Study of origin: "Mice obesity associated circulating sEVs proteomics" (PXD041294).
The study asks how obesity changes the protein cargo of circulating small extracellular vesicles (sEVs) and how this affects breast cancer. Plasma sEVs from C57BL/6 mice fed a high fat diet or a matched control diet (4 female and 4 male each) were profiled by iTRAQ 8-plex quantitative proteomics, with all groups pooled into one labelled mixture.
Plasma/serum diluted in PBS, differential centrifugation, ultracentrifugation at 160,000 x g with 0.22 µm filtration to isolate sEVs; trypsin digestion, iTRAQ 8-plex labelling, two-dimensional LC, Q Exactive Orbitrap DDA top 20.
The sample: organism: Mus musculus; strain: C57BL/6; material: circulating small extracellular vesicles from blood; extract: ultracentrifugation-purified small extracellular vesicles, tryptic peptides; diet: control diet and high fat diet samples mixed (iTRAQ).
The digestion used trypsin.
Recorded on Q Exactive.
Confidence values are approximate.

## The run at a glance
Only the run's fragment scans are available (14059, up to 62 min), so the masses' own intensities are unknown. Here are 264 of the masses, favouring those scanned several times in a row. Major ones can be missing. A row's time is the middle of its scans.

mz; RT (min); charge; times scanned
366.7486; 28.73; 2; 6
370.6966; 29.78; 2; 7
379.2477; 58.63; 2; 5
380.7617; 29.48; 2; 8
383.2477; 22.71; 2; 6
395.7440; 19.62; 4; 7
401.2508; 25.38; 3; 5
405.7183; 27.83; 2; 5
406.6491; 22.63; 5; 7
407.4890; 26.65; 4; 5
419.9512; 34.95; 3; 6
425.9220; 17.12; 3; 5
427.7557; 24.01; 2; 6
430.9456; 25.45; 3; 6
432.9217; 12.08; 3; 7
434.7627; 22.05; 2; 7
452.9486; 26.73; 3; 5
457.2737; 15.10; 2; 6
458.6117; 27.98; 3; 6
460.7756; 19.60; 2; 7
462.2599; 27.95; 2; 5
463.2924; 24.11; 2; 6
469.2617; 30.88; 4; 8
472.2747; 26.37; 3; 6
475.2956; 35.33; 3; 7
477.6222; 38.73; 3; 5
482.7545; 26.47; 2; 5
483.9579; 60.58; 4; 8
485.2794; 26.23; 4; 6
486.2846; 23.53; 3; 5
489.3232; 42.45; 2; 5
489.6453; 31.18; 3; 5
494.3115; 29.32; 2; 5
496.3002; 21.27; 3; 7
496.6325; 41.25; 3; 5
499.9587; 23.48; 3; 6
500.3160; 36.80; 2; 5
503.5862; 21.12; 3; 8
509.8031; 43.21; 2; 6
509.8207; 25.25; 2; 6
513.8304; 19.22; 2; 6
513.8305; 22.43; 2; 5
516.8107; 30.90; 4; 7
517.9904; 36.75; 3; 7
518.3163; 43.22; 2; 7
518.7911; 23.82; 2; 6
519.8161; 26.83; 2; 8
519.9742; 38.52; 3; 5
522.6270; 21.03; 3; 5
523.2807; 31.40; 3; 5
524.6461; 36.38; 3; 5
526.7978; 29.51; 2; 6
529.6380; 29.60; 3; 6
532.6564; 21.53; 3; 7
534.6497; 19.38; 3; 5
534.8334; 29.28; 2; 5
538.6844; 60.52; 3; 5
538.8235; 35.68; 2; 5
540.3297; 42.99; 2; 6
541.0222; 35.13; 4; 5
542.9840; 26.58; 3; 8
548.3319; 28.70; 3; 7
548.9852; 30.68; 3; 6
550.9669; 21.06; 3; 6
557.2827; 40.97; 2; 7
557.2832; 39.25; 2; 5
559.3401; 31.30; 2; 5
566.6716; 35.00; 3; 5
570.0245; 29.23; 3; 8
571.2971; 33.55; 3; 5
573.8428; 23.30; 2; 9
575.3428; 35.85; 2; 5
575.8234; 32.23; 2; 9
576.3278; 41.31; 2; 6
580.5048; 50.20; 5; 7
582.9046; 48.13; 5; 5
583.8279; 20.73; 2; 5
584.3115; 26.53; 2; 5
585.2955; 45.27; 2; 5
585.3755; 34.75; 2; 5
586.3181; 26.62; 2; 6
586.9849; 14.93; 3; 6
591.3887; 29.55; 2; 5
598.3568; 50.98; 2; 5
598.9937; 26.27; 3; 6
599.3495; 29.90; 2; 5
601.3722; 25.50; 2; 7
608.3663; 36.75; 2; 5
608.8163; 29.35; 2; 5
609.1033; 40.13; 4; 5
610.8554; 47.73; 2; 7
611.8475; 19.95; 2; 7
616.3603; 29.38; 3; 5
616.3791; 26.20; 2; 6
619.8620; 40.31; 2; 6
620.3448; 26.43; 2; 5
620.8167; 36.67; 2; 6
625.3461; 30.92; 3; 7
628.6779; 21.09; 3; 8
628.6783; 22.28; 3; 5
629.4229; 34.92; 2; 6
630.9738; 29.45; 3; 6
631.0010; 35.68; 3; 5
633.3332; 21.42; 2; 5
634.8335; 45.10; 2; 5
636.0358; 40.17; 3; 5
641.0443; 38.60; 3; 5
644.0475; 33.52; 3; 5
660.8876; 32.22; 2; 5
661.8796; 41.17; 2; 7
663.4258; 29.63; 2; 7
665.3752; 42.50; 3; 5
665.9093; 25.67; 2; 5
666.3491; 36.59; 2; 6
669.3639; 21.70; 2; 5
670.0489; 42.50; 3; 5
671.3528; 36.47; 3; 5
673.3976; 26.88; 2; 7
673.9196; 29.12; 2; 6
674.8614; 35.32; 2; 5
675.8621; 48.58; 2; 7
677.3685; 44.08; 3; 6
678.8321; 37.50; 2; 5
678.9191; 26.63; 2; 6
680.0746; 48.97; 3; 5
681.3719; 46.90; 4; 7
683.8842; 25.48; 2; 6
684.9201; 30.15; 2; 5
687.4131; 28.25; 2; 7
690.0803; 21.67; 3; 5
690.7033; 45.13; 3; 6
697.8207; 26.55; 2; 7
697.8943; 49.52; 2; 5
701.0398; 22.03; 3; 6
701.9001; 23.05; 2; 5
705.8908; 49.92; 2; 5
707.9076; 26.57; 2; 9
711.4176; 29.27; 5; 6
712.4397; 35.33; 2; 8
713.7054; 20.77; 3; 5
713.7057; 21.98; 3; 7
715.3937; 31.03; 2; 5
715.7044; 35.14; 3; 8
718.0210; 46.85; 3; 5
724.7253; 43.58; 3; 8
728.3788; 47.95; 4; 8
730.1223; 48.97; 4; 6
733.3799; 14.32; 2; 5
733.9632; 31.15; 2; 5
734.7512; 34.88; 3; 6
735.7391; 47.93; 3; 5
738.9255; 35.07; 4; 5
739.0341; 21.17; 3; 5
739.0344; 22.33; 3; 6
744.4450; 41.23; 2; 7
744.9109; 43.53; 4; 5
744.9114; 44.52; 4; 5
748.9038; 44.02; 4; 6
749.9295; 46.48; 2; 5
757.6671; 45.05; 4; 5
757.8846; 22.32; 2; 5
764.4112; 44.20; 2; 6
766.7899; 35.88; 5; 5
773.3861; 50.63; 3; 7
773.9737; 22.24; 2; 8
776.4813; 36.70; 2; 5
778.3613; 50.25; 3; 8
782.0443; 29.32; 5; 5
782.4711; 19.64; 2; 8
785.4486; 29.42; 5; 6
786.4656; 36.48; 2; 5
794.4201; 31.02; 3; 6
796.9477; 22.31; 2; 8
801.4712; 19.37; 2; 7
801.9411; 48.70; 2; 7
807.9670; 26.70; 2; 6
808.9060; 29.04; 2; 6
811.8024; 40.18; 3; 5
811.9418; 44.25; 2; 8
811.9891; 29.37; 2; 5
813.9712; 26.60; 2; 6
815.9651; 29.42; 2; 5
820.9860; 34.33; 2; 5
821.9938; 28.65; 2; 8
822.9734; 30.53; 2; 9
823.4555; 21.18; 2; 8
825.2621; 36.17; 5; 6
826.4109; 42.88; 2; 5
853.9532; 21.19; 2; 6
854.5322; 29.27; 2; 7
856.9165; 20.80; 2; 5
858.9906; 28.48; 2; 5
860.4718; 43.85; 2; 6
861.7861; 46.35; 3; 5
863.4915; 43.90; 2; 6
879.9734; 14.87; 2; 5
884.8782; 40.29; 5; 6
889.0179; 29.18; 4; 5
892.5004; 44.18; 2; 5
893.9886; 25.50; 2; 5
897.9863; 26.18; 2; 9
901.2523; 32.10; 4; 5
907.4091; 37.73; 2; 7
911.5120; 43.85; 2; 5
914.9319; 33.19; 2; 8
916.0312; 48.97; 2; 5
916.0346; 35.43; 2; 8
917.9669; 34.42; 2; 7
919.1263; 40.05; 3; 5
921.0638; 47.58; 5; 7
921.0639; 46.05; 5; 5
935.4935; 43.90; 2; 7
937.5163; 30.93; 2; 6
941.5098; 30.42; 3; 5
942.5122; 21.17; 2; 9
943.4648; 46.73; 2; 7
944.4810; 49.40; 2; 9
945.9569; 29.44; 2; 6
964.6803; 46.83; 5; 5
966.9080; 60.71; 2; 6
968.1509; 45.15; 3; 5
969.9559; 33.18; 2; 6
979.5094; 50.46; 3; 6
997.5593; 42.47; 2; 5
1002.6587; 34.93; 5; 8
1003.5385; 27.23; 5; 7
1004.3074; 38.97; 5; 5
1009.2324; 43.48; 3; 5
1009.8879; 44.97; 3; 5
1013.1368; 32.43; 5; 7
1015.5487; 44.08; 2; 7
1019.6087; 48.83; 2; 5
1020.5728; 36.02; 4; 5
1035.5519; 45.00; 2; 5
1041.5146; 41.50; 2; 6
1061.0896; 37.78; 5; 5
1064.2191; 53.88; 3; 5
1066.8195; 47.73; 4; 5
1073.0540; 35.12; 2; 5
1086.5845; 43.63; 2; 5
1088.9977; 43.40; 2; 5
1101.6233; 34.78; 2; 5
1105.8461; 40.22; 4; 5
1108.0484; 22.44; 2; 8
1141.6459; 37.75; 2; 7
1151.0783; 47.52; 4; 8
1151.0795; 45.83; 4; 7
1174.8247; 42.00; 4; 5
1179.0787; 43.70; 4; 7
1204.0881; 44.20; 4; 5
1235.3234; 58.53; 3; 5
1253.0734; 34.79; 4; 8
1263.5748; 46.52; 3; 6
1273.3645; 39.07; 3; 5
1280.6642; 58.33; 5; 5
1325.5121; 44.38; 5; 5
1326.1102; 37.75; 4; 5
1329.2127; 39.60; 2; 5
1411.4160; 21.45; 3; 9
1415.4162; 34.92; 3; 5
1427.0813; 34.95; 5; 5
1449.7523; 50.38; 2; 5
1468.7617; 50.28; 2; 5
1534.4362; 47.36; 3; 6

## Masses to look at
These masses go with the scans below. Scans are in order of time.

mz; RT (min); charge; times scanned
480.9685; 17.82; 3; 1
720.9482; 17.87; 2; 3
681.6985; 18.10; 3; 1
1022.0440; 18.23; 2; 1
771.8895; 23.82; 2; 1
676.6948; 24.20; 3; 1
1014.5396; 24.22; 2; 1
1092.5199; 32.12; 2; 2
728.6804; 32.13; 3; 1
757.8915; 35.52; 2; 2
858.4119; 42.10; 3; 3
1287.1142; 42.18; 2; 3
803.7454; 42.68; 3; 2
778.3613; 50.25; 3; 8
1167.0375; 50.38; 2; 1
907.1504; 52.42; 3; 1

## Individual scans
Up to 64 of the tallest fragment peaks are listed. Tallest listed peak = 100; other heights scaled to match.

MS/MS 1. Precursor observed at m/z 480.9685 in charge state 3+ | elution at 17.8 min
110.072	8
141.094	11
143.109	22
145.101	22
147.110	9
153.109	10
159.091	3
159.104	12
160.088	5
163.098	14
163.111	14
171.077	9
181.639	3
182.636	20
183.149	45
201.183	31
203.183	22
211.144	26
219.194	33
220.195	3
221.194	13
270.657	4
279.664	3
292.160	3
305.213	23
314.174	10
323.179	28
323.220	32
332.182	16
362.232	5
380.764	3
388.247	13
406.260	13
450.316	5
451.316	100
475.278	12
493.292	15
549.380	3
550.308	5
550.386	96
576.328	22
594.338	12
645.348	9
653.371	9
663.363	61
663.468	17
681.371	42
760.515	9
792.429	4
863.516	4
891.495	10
Fragment assignments:
451.316,y1
550.386,y2
663.363,b4-H2O
183.149,int(PI-CO)
681.371,b4
211.144,int(PI)
305.213,whole tag
576.328,b3-H2O
663.468,y3
493.292,b2
406.260,b1
594.338,b3
475.278,b2-H2O
891.495,b6
760.515,y4
653.371,a4
863.516,a6
380.764,y4 2+
Interpretation: (+304.21)-TSTSPIVK(+304.21)
Estimated confidence: high, 99%

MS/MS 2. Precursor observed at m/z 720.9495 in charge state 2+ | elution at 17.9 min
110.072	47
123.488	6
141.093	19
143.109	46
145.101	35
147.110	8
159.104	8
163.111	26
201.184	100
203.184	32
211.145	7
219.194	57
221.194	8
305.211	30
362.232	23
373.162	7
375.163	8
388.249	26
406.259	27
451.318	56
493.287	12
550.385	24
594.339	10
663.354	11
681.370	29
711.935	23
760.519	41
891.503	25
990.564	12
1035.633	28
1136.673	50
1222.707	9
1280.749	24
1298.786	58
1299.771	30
Same neutral mass as scan 1, in a different charge state and at about the same time. Recurring here: that scan's b1, b2, b3, b4, b6, y1, y2 and y4.
Fragment assignments:
451.318,y1
760.519,y4
305.211,whole tag
681.370,b4
1035.633,y7
406.259,b1
891.503,b6
550.385,y2
711.935,prec-H2O 2+
493.287,b2
663.354,b4-H2O
594.339,b3
Interpretation: (+304.21)-TSTSPIVK(+304.21)
Estimated confidence: high, 99%

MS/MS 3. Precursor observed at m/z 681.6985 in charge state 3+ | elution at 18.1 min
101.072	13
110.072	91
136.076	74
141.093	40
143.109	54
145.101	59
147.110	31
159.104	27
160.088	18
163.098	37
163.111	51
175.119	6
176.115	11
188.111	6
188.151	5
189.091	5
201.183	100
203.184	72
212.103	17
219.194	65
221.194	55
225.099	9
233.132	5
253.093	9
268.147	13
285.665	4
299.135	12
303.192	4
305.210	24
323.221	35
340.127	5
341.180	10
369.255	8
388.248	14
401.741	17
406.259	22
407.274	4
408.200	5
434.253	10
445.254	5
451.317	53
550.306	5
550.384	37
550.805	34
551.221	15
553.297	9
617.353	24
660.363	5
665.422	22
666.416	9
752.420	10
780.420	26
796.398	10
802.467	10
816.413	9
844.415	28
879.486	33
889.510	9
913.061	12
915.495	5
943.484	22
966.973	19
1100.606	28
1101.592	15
Fragment assignments:
110.072,immonium H
136.076,immonium Y
451.317,y1
550.384,y2
550.805,y7 2+
879.486,b5-CH4SO
844.415,b4
1100.606,y7
780.420,b4-CH4SO
305.210,whole tag
617.353,b3-CH4SO
943.484,b5
665.422,y3
406.259,b1
401.741,y4 2+
551.221,int(PNSHD)
101.072,immonium Q
299.135,int(PNS)
802.467,y4
553.297,b2
889.510,y5
340.127,int(SHD)
660.363,prec-CH4SO 3+
445.254,y5 2+
Interpretation: (+304.21)-TM(+15.99)QYVPNSHDVK(+304.21)
Estimated confidence: high, 99%

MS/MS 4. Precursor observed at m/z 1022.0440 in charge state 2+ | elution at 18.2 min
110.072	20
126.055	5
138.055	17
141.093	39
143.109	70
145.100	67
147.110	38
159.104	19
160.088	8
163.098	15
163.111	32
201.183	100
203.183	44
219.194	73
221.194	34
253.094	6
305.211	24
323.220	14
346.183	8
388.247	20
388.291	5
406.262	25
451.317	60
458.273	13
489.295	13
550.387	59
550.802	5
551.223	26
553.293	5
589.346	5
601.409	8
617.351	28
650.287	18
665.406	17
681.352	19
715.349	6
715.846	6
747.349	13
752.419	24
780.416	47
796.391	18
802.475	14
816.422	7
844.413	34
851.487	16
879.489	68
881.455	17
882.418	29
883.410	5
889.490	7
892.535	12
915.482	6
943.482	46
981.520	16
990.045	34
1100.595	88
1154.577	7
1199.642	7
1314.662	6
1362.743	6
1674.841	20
The same neutral mass as scan 3, in a different charge state and at about the same time. Shared peaks include scan 3's b4, b5, y1, y2, y4, y5, y7 and y7 2+.
Fragment assignments:
1100.595,y7
879.489,b5-CH4SO
451.317,y1
550.387,y2
780.416,b4-CH4SO
943.482,b5
990.045,prec-CH4SO 2+
844.413,b4
617.351,b3-CH4SO
406.262,b1
305.211,whole tag
110.072,immonium H
681.352,b3
650.287,int(PNSHDV)
665.406,y3
802.475,y4
747.349,b10 2+
489.295,b2-CH4SO
1154.577,b7
816.422,a4
889.490,y5
1314.662,b9-CH4SO
1362.743,y9
915.482,a5
553.293,b2
550.802,y7 2+
Interpretation: (+304.21)-TM(+15.99)QYVPNSHDVK(+304.21)
Estimated confidence: high, 99%

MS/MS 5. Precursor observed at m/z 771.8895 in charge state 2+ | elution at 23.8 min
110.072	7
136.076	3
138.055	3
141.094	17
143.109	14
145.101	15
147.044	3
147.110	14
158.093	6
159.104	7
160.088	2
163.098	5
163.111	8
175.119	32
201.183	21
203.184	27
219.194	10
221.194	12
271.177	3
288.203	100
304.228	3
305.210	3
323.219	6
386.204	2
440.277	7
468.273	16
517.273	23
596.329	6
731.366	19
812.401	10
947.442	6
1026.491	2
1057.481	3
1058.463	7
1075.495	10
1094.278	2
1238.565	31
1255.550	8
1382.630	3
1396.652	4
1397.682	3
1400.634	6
Fragment assignments:
288.203,y2
175.119,y1
1238.565,b8-NH3
517.273,y4
731.366,y6
468.273,b1
1075.495,y9
812.401,b4
1255.550,b8
440.277,a1
1058.463,y9-NH3
158.093,y1-NH3
596.329,b2
947.442,y8
305.210,whole tag
271.177,y2-NH3
136.076,immonium Y
1057.481,y9-H2O
386.204,y3-NH3
1026.491,b6
Interpretation: (+304.21)-YQTDVDNDLR
Estimated confidence: high, 99%

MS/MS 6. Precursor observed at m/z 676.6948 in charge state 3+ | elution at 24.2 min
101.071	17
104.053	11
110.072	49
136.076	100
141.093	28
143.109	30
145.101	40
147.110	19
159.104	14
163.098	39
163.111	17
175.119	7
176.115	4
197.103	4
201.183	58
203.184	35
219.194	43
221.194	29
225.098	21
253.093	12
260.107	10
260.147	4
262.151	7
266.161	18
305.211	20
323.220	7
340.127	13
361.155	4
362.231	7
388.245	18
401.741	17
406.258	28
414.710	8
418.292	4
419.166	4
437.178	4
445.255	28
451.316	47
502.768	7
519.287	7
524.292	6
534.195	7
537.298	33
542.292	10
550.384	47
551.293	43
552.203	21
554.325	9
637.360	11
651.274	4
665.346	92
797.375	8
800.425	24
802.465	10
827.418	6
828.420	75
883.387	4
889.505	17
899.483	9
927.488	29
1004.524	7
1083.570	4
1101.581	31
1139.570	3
Compared with scan 4, this peptide measures about 15.01 Da lighter. Shared peaks include that scan's b1, y1, y2, y4 and y5. Shifted by that mass: scan 4's b7 to 1139.570.
Fragment assignments:
136.076,immonium Y
828.420,b4
110.072,immonium H
550.384,y2
451.316,y1
551.293,y7 2+
537.298,b2
1101.581,y7
927.488,b5
445.255,y5 2+
406.258,b1
800.425,a4
552.203,int(PN(+0.98)SHD)
225.098,int(SH)
305.211,whole tag
101.071,immonium Q
889.505,y5
401.741,y4 2+
340.127,int(N(+0.98)SH)
253.093,int(HD)
637.360,a3
104.053,immonium M
260.107,int(MQ)
802.465,y4
542.292,y7-H2O 2+
502.768,y6 2+
1004.524,y6
519.287,b2-H2O
437.178,int(PN(+0.98)SH)
1083.570,y7-H2O
651.274,int(PN(+0.98)SHDV)
197.103,int(SH-CO)
1139.570,b7
Interpretation: (+304.21)-TMQYVPN(+0.98)SHDVK(+304.21)
Estimated confidence: high, 99%

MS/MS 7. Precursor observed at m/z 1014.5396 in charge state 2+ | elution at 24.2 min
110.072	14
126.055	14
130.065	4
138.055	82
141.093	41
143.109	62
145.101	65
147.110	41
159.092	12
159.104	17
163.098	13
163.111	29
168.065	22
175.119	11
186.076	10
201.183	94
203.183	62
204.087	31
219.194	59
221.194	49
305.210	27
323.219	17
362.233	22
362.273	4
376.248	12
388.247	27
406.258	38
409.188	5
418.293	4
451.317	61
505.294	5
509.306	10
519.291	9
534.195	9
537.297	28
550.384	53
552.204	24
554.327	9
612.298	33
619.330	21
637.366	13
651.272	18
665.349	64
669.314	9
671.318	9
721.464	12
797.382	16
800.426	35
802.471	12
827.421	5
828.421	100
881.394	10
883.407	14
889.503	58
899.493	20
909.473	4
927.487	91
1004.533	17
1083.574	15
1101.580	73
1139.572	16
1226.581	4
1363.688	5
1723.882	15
The same neutral mass as scan 6, in a different charge state and at about the same time. Shared peaks include scan 6's b5, b7, y1, y2, y4, y5, y6 and y7.
Fragment assignments:
828.421,b4
927.487,b5
1101.580,y7
665.349,b3
451.317,y1
889.503,y5
550.384,y2
406.258,b1
800.426,a4
537.297,b2
305.210,whole tag
552.204,int(PN(+0.98)SHD)
899.493,a5
651.272,int(PN(+0.98)SHDV)
1004.533,y6
1139.572,b7
1083.574,y7-H2O
110.072,immonium H
637.366,a3
802.471,y4
509.306,a2
519.291,b2-H2O
909.473,b5-H2O
1226.581,b8
Interpretation: (+304.21)-TMQYVPN(+0.98)SHDVK(+304.21)
Estimated confidence: high, 99%

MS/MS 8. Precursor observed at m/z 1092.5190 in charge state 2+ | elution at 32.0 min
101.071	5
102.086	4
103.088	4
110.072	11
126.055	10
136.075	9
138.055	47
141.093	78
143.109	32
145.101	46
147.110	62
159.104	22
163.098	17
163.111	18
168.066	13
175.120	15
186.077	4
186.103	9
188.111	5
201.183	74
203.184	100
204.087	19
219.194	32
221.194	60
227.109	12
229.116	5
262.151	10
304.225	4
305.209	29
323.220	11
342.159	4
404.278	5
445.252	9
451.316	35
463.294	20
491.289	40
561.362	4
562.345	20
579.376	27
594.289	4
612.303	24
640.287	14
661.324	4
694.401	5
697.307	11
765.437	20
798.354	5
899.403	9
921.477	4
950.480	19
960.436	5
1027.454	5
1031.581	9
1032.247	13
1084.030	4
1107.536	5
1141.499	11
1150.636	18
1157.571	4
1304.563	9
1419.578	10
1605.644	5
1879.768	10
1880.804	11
Fragment assignments:
491.289,b1
451.316,y1
305.209,whole tag
579.376,y2
562.345,y2-NH3
463.294,a1
765.437,y4
640.287,b2
697.307,b3
1141.499,b7
1419.578,b9
899.403,b5
136.075,immonium Y
1304.563,b8
798.354,b4
1605.644,b11
694.401,y3
101.071,immonium Q
1027.454,b6
1157.571,y7
561.362,y2-H2O
Interpretation: [+304.2054]-WC[+45.9877]GTTQNYDADQK[+304.2054]
Estimated confidence: fairly high, 90%

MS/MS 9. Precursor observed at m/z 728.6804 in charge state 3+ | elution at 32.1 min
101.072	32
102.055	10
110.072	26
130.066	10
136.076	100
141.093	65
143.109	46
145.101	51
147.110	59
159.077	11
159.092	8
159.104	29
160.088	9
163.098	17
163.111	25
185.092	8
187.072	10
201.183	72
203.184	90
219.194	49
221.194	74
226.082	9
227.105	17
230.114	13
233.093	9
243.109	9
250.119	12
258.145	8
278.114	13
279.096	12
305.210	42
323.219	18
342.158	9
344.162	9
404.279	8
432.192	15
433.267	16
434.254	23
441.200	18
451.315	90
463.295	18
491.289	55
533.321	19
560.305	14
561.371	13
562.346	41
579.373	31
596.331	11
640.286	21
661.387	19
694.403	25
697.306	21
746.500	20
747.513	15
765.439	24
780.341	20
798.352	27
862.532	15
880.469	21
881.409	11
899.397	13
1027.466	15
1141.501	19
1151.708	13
The same neutral mass as scan 8, in a different charge state and at about the same time. The peaks in common include that scan's b4, b5, b6, b7, y1, y2, y3 and y4.
Fragment assignments:
136.076,immonium Y
451.315,y1
491.289,b1
305.210,whole tag
562.346,y2-NH3
101.072,immonium Q
579.373,y2
798.352,b4
694.403,y3
765.439,y4
697.306,b3
880.469,y5
640.286,b2
780.341,b4-H2O
1141.501,b7
463.295,a1
1027.466,b6
899.397,b5
159.092,immonium W
Interpretation: [+304.2054]-WC[+45.9877]GTTQNYDADQK[+304.2054]
Estimated confidence: fairly high, 90%

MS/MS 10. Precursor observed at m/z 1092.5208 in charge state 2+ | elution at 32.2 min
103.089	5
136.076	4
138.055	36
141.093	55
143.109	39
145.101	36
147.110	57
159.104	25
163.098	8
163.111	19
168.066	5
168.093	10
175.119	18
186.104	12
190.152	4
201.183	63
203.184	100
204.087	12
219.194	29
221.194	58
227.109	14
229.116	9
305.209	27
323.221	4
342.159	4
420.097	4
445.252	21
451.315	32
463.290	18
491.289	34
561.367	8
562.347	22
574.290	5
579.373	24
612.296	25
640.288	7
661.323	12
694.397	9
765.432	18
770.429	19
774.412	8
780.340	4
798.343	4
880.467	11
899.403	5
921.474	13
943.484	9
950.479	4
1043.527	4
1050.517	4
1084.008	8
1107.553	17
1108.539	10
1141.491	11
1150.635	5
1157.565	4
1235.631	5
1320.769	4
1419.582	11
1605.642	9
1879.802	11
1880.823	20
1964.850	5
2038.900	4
Same precursor as scan 8 and at about the same time. The peaks in common include that scan's b7, b9, b11, y1, y2, y3, y4 and y7.
Fragment assignments:
491.289,b1
451.315,y1
305.209,whole tag
612.296,a2
579.373,y2
562.347,y2-NH3
765.432,y4
463.290,a1
1141.491,b7
1419.582,b9
880.467,y5
1605.642,b11
694.397,y3
1084.008,prec-NH3 2+
640.288,b2
899.403,b5
136.076,immonium Y
780.340,b4-H2O
1157.565,y7
798.343,b4
1043.527,y6
Interpretation: [+304.2054]-WC[+45.9877]GTTQNYDADQK[+304.2054]
Estimated confidence: fairly high, 90%

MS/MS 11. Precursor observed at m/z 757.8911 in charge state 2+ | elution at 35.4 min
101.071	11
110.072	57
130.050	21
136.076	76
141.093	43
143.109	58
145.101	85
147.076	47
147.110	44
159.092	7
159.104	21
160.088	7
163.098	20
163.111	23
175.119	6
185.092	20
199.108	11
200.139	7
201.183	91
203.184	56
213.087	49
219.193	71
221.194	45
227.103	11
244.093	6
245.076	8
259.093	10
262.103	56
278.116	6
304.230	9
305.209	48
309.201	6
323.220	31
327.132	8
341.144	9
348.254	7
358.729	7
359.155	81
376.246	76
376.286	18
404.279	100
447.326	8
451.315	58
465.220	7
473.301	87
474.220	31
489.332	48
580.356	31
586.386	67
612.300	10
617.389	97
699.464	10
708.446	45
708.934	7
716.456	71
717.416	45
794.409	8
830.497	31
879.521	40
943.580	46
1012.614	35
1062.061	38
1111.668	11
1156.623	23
Fragment assignments:
617.389,b3
359.155,y3
136.076,immonium Y
376.246,b1
716.456,b4
262.103,y2
305.209,whole tag
489.332,b2
147.076,y1
879.521,b5
1156.623,b7
130.050,y1-NH3
101.071,immonium Q
341.144,y3-H2O
245.076,y2-NH3
348.254,a1
244.093,y2-H2O
Interpretation: (+304.21)-AIQVYYNPDQ
Estimated confidence: high, 99%

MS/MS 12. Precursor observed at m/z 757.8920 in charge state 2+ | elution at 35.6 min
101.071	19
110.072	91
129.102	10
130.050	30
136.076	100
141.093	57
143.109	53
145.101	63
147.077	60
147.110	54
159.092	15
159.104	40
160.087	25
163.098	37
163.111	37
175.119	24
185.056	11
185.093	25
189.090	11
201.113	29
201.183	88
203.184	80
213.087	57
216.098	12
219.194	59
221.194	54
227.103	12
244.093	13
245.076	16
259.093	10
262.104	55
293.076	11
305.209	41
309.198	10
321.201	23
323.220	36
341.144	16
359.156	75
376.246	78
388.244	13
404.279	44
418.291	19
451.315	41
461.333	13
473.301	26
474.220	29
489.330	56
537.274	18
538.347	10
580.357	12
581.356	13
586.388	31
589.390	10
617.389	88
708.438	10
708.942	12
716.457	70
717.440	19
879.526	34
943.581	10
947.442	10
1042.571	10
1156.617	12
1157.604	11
The same precursor as scan 11 and at about the same time. Shared peaks include that scan's b2, b3, b4, b5, b7, y1, y2 and y3.
Fragment assignments:
136.076,immonium Y
617.389,b3
376.246,b1
359.156,y3
716.457,b4
147.077,y1
489.330,b2
262.104,y2
305.209,whole tag
879.526,b5
130.050,y1-NH3
101.071,immonium Q
341.144,y3-H2O
245.076,y2-NH3
244.093,y2-H2O
461.333,a2
1156.617,b7
1042.571,b6
589.390,a3
Interpretation: (+304.21)-AIQVYYNPDQ
Estimated confidence: high, 99%

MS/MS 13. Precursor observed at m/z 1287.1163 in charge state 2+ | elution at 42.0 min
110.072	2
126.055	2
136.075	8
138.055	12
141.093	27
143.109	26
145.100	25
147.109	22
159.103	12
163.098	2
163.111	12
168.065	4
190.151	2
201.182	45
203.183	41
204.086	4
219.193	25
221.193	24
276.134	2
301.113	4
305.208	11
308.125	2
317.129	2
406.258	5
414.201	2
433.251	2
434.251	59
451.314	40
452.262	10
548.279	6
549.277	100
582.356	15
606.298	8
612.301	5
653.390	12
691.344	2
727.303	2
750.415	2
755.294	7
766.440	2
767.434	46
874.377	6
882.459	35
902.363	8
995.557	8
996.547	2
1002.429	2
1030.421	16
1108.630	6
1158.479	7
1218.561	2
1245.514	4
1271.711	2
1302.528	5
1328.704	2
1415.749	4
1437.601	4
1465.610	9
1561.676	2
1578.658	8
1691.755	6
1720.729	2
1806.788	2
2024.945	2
Fragment assignments:
549.277,b2
434.251,b1
767.434,y4
451.314,y1
882.459,y5
1030.421,b6
582.356,y2
653.390,y3
305.208,whole tag
1465.610,b10
606.298,b3
902.363,b5
1578.658,b11
136.075,immonium Y
995.557,y6
755.294,b4
1158.479,b7
1691.755,b12
1108.630,y7
406.258,a1
1302.528,b9
301.113,int(N[+0.9840]NA)
1437.601,a10
1245.514,b8
1415.749,y10
727.303,a4
1806.788,b13
750.415,y4-NH3
1002.429,a6
1328.704,y9
276.134,int(FQ)
2024.945,y15
308.125,int(SGY)
Interpretation: [+304.2054]-EN[+0.9840]GC[+45.9877]FQQSGYLLN[+0.9840]NAMK[+304.2054]
Estimated confidence: fairly high, 90%

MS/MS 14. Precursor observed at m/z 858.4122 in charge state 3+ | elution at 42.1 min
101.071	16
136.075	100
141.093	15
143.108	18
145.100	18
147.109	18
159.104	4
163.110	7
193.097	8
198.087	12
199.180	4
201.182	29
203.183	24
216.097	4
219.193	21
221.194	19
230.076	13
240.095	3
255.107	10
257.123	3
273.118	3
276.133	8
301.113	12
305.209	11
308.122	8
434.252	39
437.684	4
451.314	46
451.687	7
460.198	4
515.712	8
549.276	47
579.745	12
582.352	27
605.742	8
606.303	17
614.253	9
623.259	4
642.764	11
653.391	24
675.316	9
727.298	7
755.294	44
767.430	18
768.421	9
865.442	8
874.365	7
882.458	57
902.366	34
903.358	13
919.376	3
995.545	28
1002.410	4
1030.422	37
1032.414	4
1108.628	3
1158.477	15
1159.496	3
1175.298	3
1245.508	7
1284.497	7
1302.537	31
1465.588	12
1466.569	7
Fragment assignments:
136.075,immonium Y
882.458,y5
549.276,b2
451.314,y1
755.294,b4
434.252,b1
1030.422,b6
902.366,b5
1302.537,b9
995.545,y6
582.352,y2
653.391,y3
767.430,y4
606.303,b3
101.071,immonium Q
1158.477,b7
230.076,int(N[+0.9840]N)
1465.588,b10
198.087,int(QS-H2O)
301.113,int(N[+0.9840]NA)
305.209,whole tag
255.107,int(QSG-H2O)
276.133,int(FQ)
308.122,int(SGY)
865.442,y5-NH3
1284.497,b9-H2O
874.365,a5
1245.508,b8
727.298,a4
216.097,int(QS)
273.118,int(QSG)
257.123,int(QQ)
1108.628,y7
Interpretation: [+304.2054]-EN[+0.9840]GC[+45.9877]FQQSGYLLN[+0.9840]NAMK[+304.2054]
Estimated confidence: low, 45%
Alternative assignments: [+304.2054]-EN[+0.9840]GC[+45.9877]FQQSGYLLNN[+0.9840]AMK[+304.2054] - low, 40%

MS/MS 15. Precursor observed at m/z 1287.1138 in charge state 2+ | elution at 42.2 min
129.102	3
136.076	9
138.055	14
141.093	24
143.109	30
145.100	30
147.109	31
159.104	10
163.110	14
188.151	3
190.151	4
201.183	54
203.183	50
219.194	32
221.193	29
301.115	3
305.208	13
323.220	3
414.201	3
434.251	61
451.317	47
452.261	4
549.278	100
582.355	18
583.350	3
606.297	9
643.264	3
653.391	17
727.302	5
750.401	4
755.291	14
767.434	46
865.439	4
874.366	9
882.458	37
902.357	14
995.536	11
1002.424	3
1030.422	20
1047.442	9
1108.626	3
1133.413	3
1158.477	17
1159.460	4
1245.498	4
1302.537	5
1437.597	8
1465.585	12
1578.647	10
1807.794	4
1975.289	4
Same precursor as scan 13 and at about the same time. The peaks in common include scan 13's b10, y1, y2, y3, y4, y5, y6 and y7.
Fragment assignments:
549.278,b2
434.251,b1
451.317,y1
767.434,y4
882.458,y5
1030.422,b6
582.355,y2
1158.477,b7
653.391,y3
902.357,b5
755.291,b4
305.208,whole tag
1465.585,b10
995.536,y6
606.297,b3
136.076,immonium Y
874.366,a5
1437.597,a10
1302.537,b9
727.302,a4
750.401,y4-NH3
1245.498,b8
865.439,y5-NH3
1002.424,a6
1108.626,y7
Interpretation: [+304.2054]-EN[+0.9840]GC[+45.9877]FQQSGYLLN[+0.9840]NAMK[+304.2054]
Estimated confidence: fairly high, 90%

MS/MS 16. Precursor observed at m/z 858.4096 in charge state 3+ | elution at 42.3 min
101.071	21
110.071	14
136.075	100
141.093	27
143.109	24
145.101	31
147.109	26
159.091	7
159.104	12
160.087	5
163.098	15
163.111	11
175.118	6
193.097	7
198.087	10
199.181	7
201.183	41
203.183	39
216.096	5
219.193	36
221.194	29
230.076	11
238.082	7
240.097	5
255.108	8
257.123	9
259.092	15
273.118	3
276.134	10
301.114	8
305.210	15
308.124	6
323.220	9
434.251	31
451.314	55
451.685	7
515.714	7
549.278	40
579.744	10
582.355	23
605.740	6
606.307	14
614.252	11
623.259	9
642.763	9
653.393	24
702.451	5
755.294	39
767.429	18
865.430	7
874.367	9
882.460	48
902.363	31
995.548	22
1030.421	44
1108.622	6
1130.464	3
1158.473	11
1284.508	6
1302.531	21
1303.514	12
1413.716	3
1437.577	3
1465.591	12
Same neutral mass as scan 15, at another charge and at about the same time. The peaks in common include that scan's b10, y1, y2, y3, y4, y5, y6 and y7.
Fragment assignments:
136.075,immonium Y
451.314,y1
882.460,y5
1030.421,b6
549.278,b2
755.294,b4
902.363,b5
434.251,b1
653.393,y3
582.355,y2
995.548,y6
1302.531,b9
101.071,immonium Q
767.429,y4
305.210,whole tag
1465.591,b10
230.076,int(N[+0.9840]N)
1158.473,b7
276.134,int(FQ)
198.087,int(QS-H2O)
874.367,a5
257.123,int(QQ)
301.114,int(N[+0.9840]NA)
255.108,int(QSG-H2O)
865.430,y5-NH3
308.124,int(SGY)
1284.508,b9-H2O
1108.622,y7
216.096,int(QS)
273.118,int(QSG)
Interpretation: [+304.2054]-EN[+0.9840]GC[+45.9877]FQQSGYLLN[+0.9840]NAMK[+304.2054]
Estimated confidence: fairly high, 85%
Alternative assignments: anything else - very low, 15%

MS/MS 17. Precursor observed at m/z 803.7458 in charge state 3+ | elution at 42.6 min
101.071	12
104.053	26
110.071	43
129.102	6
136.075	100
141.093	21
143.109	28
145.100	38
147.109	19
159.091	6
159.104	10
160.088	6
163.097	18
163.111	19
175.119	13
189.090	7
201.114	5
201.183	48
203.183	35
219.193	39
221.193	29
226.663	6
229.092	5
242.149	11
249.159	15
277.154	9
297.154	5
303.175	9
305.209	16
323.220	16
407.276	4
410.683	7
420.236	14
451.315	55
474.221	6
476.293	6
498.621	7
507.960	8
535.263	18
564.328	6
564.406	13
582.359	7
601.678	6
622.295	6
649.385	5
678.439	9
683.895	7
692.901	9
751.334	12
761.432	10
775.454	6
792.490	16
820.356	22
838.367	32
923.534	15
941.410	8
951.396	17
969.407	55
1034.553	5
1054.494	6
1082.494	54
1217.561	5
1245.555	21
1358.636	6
Fragment assignments:
136.075,immonium Y
451.315,y1
969.407,b6
1082.494,b7
838.367,b5
104.053,immonium M
820.356,b5-H2O
1245.555,b8
535.263,b2
951.396,b6-H2O
305.209,whole tag
792.490,y4
249.159,int(LY-CO)
420.236,b1
751.334,b4
101.071,immonium Q
242.149,int(LQ)
277.154,int(LY)
678.439,y3
941.410,a6
1054.494,a7
775.454,y4-NH3
622.295,b3
1358.636,b9
1034.553,y6-NH3
1217.561,a8
229.092,int(NN)
Interpretation: (+304.21)-DDSESMLYLQMNNLK(+304.21)
Estimated confidence: high, 99%

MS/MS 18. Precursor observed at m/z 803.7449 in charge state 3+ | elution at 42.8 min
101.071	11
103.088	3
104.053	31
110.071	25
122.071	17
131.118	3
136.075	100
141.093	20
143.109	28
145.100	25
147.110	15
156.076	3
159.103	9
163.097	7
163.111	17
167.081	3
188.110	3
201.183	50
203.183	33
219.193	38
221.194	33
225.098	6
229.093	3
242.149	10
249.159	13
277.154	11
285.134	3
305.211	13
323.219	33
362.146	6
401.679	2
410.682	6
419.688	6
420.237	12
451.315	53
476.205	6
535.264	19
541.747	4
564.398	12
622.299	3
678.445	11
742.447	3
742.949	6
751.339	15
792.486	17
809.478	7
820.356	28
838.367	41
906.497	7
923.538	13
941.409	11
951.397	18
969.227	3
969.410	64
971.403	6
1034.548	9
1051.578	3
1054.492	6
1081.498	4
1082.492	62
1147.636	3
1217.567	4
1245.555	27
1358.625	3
Same precursor as scan 17 and at about the same time. Recurring here: that scan's b5, b6, b7, b8, b9, y1, y3 and y4.
Fragment assignments:
136.075,immonium Y
969.410,b6
1082.492,b7
451.315,y1
838.367,b5
104.053,immonium M
820.356,b5-H2O
1245.555,b8
535.264,b2
951.397,b6-H2O
792.486,y4
751.339,b4
249.159,int(LY-CO)
305.211,whole tag
564.398,y2
420.237,b1
277.154,int(LY)
101.071,immonium Q
678.445,y3
941.409,a6
242.149,int(LQ)
1034.548,y6-NH3
906.497,y5-NH3
1054.492,a7
1217.567,a8
1358.625,b9
622.299,b3
1147.636,y7-NH3
1051.578,y6
229.093,int(NN)
Interpretation: (+304.21)-DDSESMLYLQMNNLK(+304.21)
Estimated confidence: high, 99%

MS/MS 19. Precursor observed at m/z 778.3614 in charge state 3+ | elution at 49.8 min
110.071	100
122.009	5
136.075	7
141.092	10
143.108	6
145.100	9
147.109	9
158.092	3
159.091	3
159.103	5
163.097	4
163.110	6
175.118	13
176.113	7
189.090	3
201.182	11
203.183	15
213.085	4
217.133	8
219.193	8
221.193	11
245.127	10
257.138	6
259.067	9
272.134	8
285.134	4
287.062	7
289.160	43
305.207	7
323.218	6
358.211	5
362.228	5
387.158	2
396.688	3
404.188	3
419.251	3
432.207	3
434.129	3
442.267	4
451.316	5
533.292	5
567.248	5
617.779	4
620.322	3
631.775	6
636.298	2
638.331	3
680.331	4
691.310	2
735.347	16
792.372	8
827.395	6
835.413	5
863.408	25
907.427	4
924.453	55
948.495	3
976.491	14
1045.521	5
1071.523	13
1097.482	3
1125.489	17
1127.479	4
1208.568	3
Fragment assignments:
110.071,immonium H
924.453,y7
289.160,y2
863.408,b7
1125.489,b9
735.347,b5
976.491,b8
1071.523,y8
175.118,y1
245.127,int(FP)
259.067,int(C[+45.9877]H-CO)
792.372,b6
272.134,y2-NH3
217.133,int(FP-CO)
287.062,int(C[+45.9877]H)
136.075,immonium Y
305.207,whole tag
257.138,int(HF-CO)
631.775,b10 2+
827.395,y6
533.292,b3
358.211,int(PFL)
362.228,b1
835.413,a7
567.248,y4
285.134,int(HF)
680.331,y5
907.427,y7-NH3
948.495,a8
620.322,b4
158.092,y1-NH3
1208.568,y9
434.129,int(C[+45.9877]HF)
419.251,b2
404.188,y3
636.298,int(PFLYN[+0.9840])
387.158,y3-NH3
Interpretation: [+304.2054]-GGNSN[+0.9840]GALC[+45.9877]HFPFLYN[+0.9840]NR
Estimated confidence: fairly high, 90%

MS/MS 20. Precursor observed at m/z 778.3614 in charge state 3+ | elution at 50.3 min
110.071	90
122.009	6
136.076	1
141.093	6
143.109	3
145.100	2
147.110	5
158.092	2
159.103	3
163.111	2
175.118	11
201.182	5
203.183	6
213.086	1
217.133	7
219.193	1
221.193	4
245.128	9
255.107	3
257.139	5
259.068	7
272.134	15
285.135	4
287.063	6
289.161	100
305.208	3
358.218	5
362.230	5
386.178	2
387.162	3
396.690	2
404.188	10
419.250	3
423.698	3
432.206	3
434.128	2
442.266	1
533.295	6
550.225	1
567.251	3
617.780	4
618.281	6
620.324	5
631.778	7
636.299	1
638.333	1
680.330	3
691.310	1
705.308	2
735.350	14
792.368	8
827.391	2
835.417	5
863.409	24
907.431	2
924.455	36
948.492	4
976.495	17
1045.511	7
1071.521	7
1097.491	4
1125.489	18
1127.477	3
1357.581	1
The same precursor as scan 19. Recurring here: that scan's y1, y2, y3, y4, y5, y6, y7 and y8.
Fragment assignments:
289.161,y2
110.071,immonium H
924.455,y7
863.409,b7
1125.489,b9
976.495,b8
272.134,y2-NH3
735.350,b5
175.118,y1
404.188,y3
245.128,int(FP)
792.368,b6
631.778,b10 2+
217.133,int(FP-CO)
259.068,int(C[+45.9877]H-CO)
1071.521,y8
533.295,b3
287.063,int(C[+45.9877]H)
257.139,int(HF-CO)
835.417,a7
620.324,b4
362.230,b1
948.492,a8
1097.491,a9
285.135,int(HF)
305.208,whole tag
680.330,y5
567.251,y4
387.162,y3-NH3
419.250,b2
827.391,y6
907.431,y7-NH3
386.178,y3-H2O
705.308,b11 2+
434.128,int(C[+45.9877]HF)
158.092,y1-NH3
136.076,immonium Y
636.299,int(PFLYN[+0.9840])
550.225,y4-NH3
1357.581,y10
Interpretation: [+304.2054]-GGNSN[+0.9840]GALC[+45.9877]HFPFLYN[+0.9840]NR
Estimated confidence: fairly high, 90%

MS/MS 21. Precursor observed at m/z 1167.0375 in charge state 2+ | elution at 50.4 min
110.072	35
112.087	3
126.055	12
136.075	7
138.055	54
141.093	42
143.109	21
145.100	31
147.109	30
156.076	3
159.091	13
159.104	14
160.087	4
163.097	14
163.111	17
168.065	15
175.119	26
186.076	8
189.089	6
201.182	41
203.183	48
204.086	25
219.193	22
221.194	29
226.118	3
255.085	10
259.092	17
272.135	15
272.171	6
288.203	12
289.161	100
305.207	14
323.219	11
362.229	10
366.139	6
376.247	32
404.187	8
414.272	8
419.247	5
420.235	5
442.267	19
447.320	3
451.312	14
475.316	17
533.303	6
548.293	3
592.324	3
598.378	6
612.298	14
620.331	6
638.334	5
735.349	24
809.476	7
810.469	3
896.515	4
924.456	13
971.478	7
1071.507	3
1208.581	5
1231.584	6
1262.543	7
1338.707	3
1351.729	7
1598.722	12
The same neutral mass as scan 19, at another charge. The peaks in common include scan 19's b4, b5, y1, y2, y3, y7, y8 and y9.
Fragment assignments:
289.161,y2
110.072,immonium H
175.119,y1
735.349,b5
272.135,y2-NH3
924.456,y7
1598.722,y13
362.229,b1
404.187,y3
1262.543,b10
136.075,immonium Y
533.303,b3
620.331,b4
1208.581,y9
419.247,b2
112.087,immonium R-NH3
1071.507,y8
Interpretation: [+304.2054]-GGNSN[+0.9840]GALC[+45.9877]HFPFLYN[+0.9840]NR
Estimated confidence: fairly high, 90%

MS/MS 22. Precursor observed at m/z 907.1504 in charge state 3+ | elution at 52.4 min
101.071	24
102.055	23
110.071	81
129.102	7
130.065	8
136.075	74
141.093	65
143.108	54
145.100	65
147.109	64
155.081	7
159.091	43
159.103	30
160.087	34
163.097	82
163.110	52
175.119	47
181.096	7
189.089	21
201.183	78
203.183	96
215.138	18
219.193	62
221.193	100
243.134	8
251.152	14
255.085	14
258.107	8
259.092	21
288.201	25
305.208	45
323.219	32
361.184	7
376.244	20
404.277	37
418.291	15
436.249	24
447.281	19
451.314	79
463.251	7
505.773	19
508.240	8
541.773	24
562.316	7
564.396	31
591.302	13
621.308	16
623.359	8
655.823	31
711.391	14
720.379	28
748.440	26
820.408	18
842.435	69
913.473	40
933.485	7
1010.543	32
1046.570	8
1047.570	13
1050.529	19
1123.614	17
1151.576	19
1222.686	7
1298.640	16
Fragment assignments:
110.071,immonium H
842.435,y8
175.119,y1
913.473,y9
404.277,b1
1010.543,b6
101.071,immonium Q
102.055,immonium E
1050.529,y10
1151.576,y11
1123.614,b7
1298.640,y12
1222.686,b8
361.184,y3
181.096,y3 2+
Interpretation: (+304.21)-VFTTQELVQAFTHAPAALEADR
Estimated confidence: high, 99%

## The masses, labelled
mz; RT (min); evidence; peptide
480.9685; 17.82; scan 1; (+304.21)-TSTSPIVK(+304.21)
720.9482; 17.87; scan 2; (+304.21)-TSTSPIVK(+304.21)
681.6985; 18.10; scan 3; (+304.21)-TM(+15.99)QYVPNSHDVK(+304.21)
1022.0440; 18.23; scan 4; (+304.21)-TM(+15.99)QYVPNSHDVK(+304.21)
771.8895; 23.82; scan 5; (+304.21)-YQTDVDNDLR
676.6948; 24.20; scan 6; (+304.21)-TMQYVPN(+0.98)SHDVK(+304.21)
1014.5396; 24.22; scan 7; (+304.21)-TMQYVPN(+0.98)SHDVK(+304.21)
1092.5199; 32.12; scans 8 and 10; [+304.2054]-WC[+45.9877]GTTQNYDADQK[+304.2054]
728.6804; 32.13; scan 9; [+304.2054]-WC[+45.9877]GTTQNYDADQK[+304.2054]
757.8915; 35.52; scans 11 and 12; (+304.21)-AIQVYYNPDQ
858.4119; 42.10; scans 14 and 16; [+304.2054]-EN[+0.9840]GC[+45.9877]FQQSGYLLN[+0.9840]NAMK[+304.2054]
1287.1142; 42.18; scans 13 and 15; [+304.2054]-EN[+0.9840]GC[+45.9877]FQQSGYLLN[+0.9840]NAMK[+304.2054]
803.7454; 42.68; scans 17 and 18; (+304.21)-DDSESMLYLQMNNLK(+304.21)
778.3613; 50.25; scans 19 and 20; [+304.2054]-GGNSN[+0.9840]GALC[+45.9877]HFPFLYN[+0.9840]NR
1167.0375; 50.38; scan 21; [+304.2054]-GGNSN[+0.9840]GALC[+45.9877]HFPFLYN[+0.9840]NR
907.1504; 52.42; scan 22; (+304.21)-VFTTQELVQAFTHAPAALEADR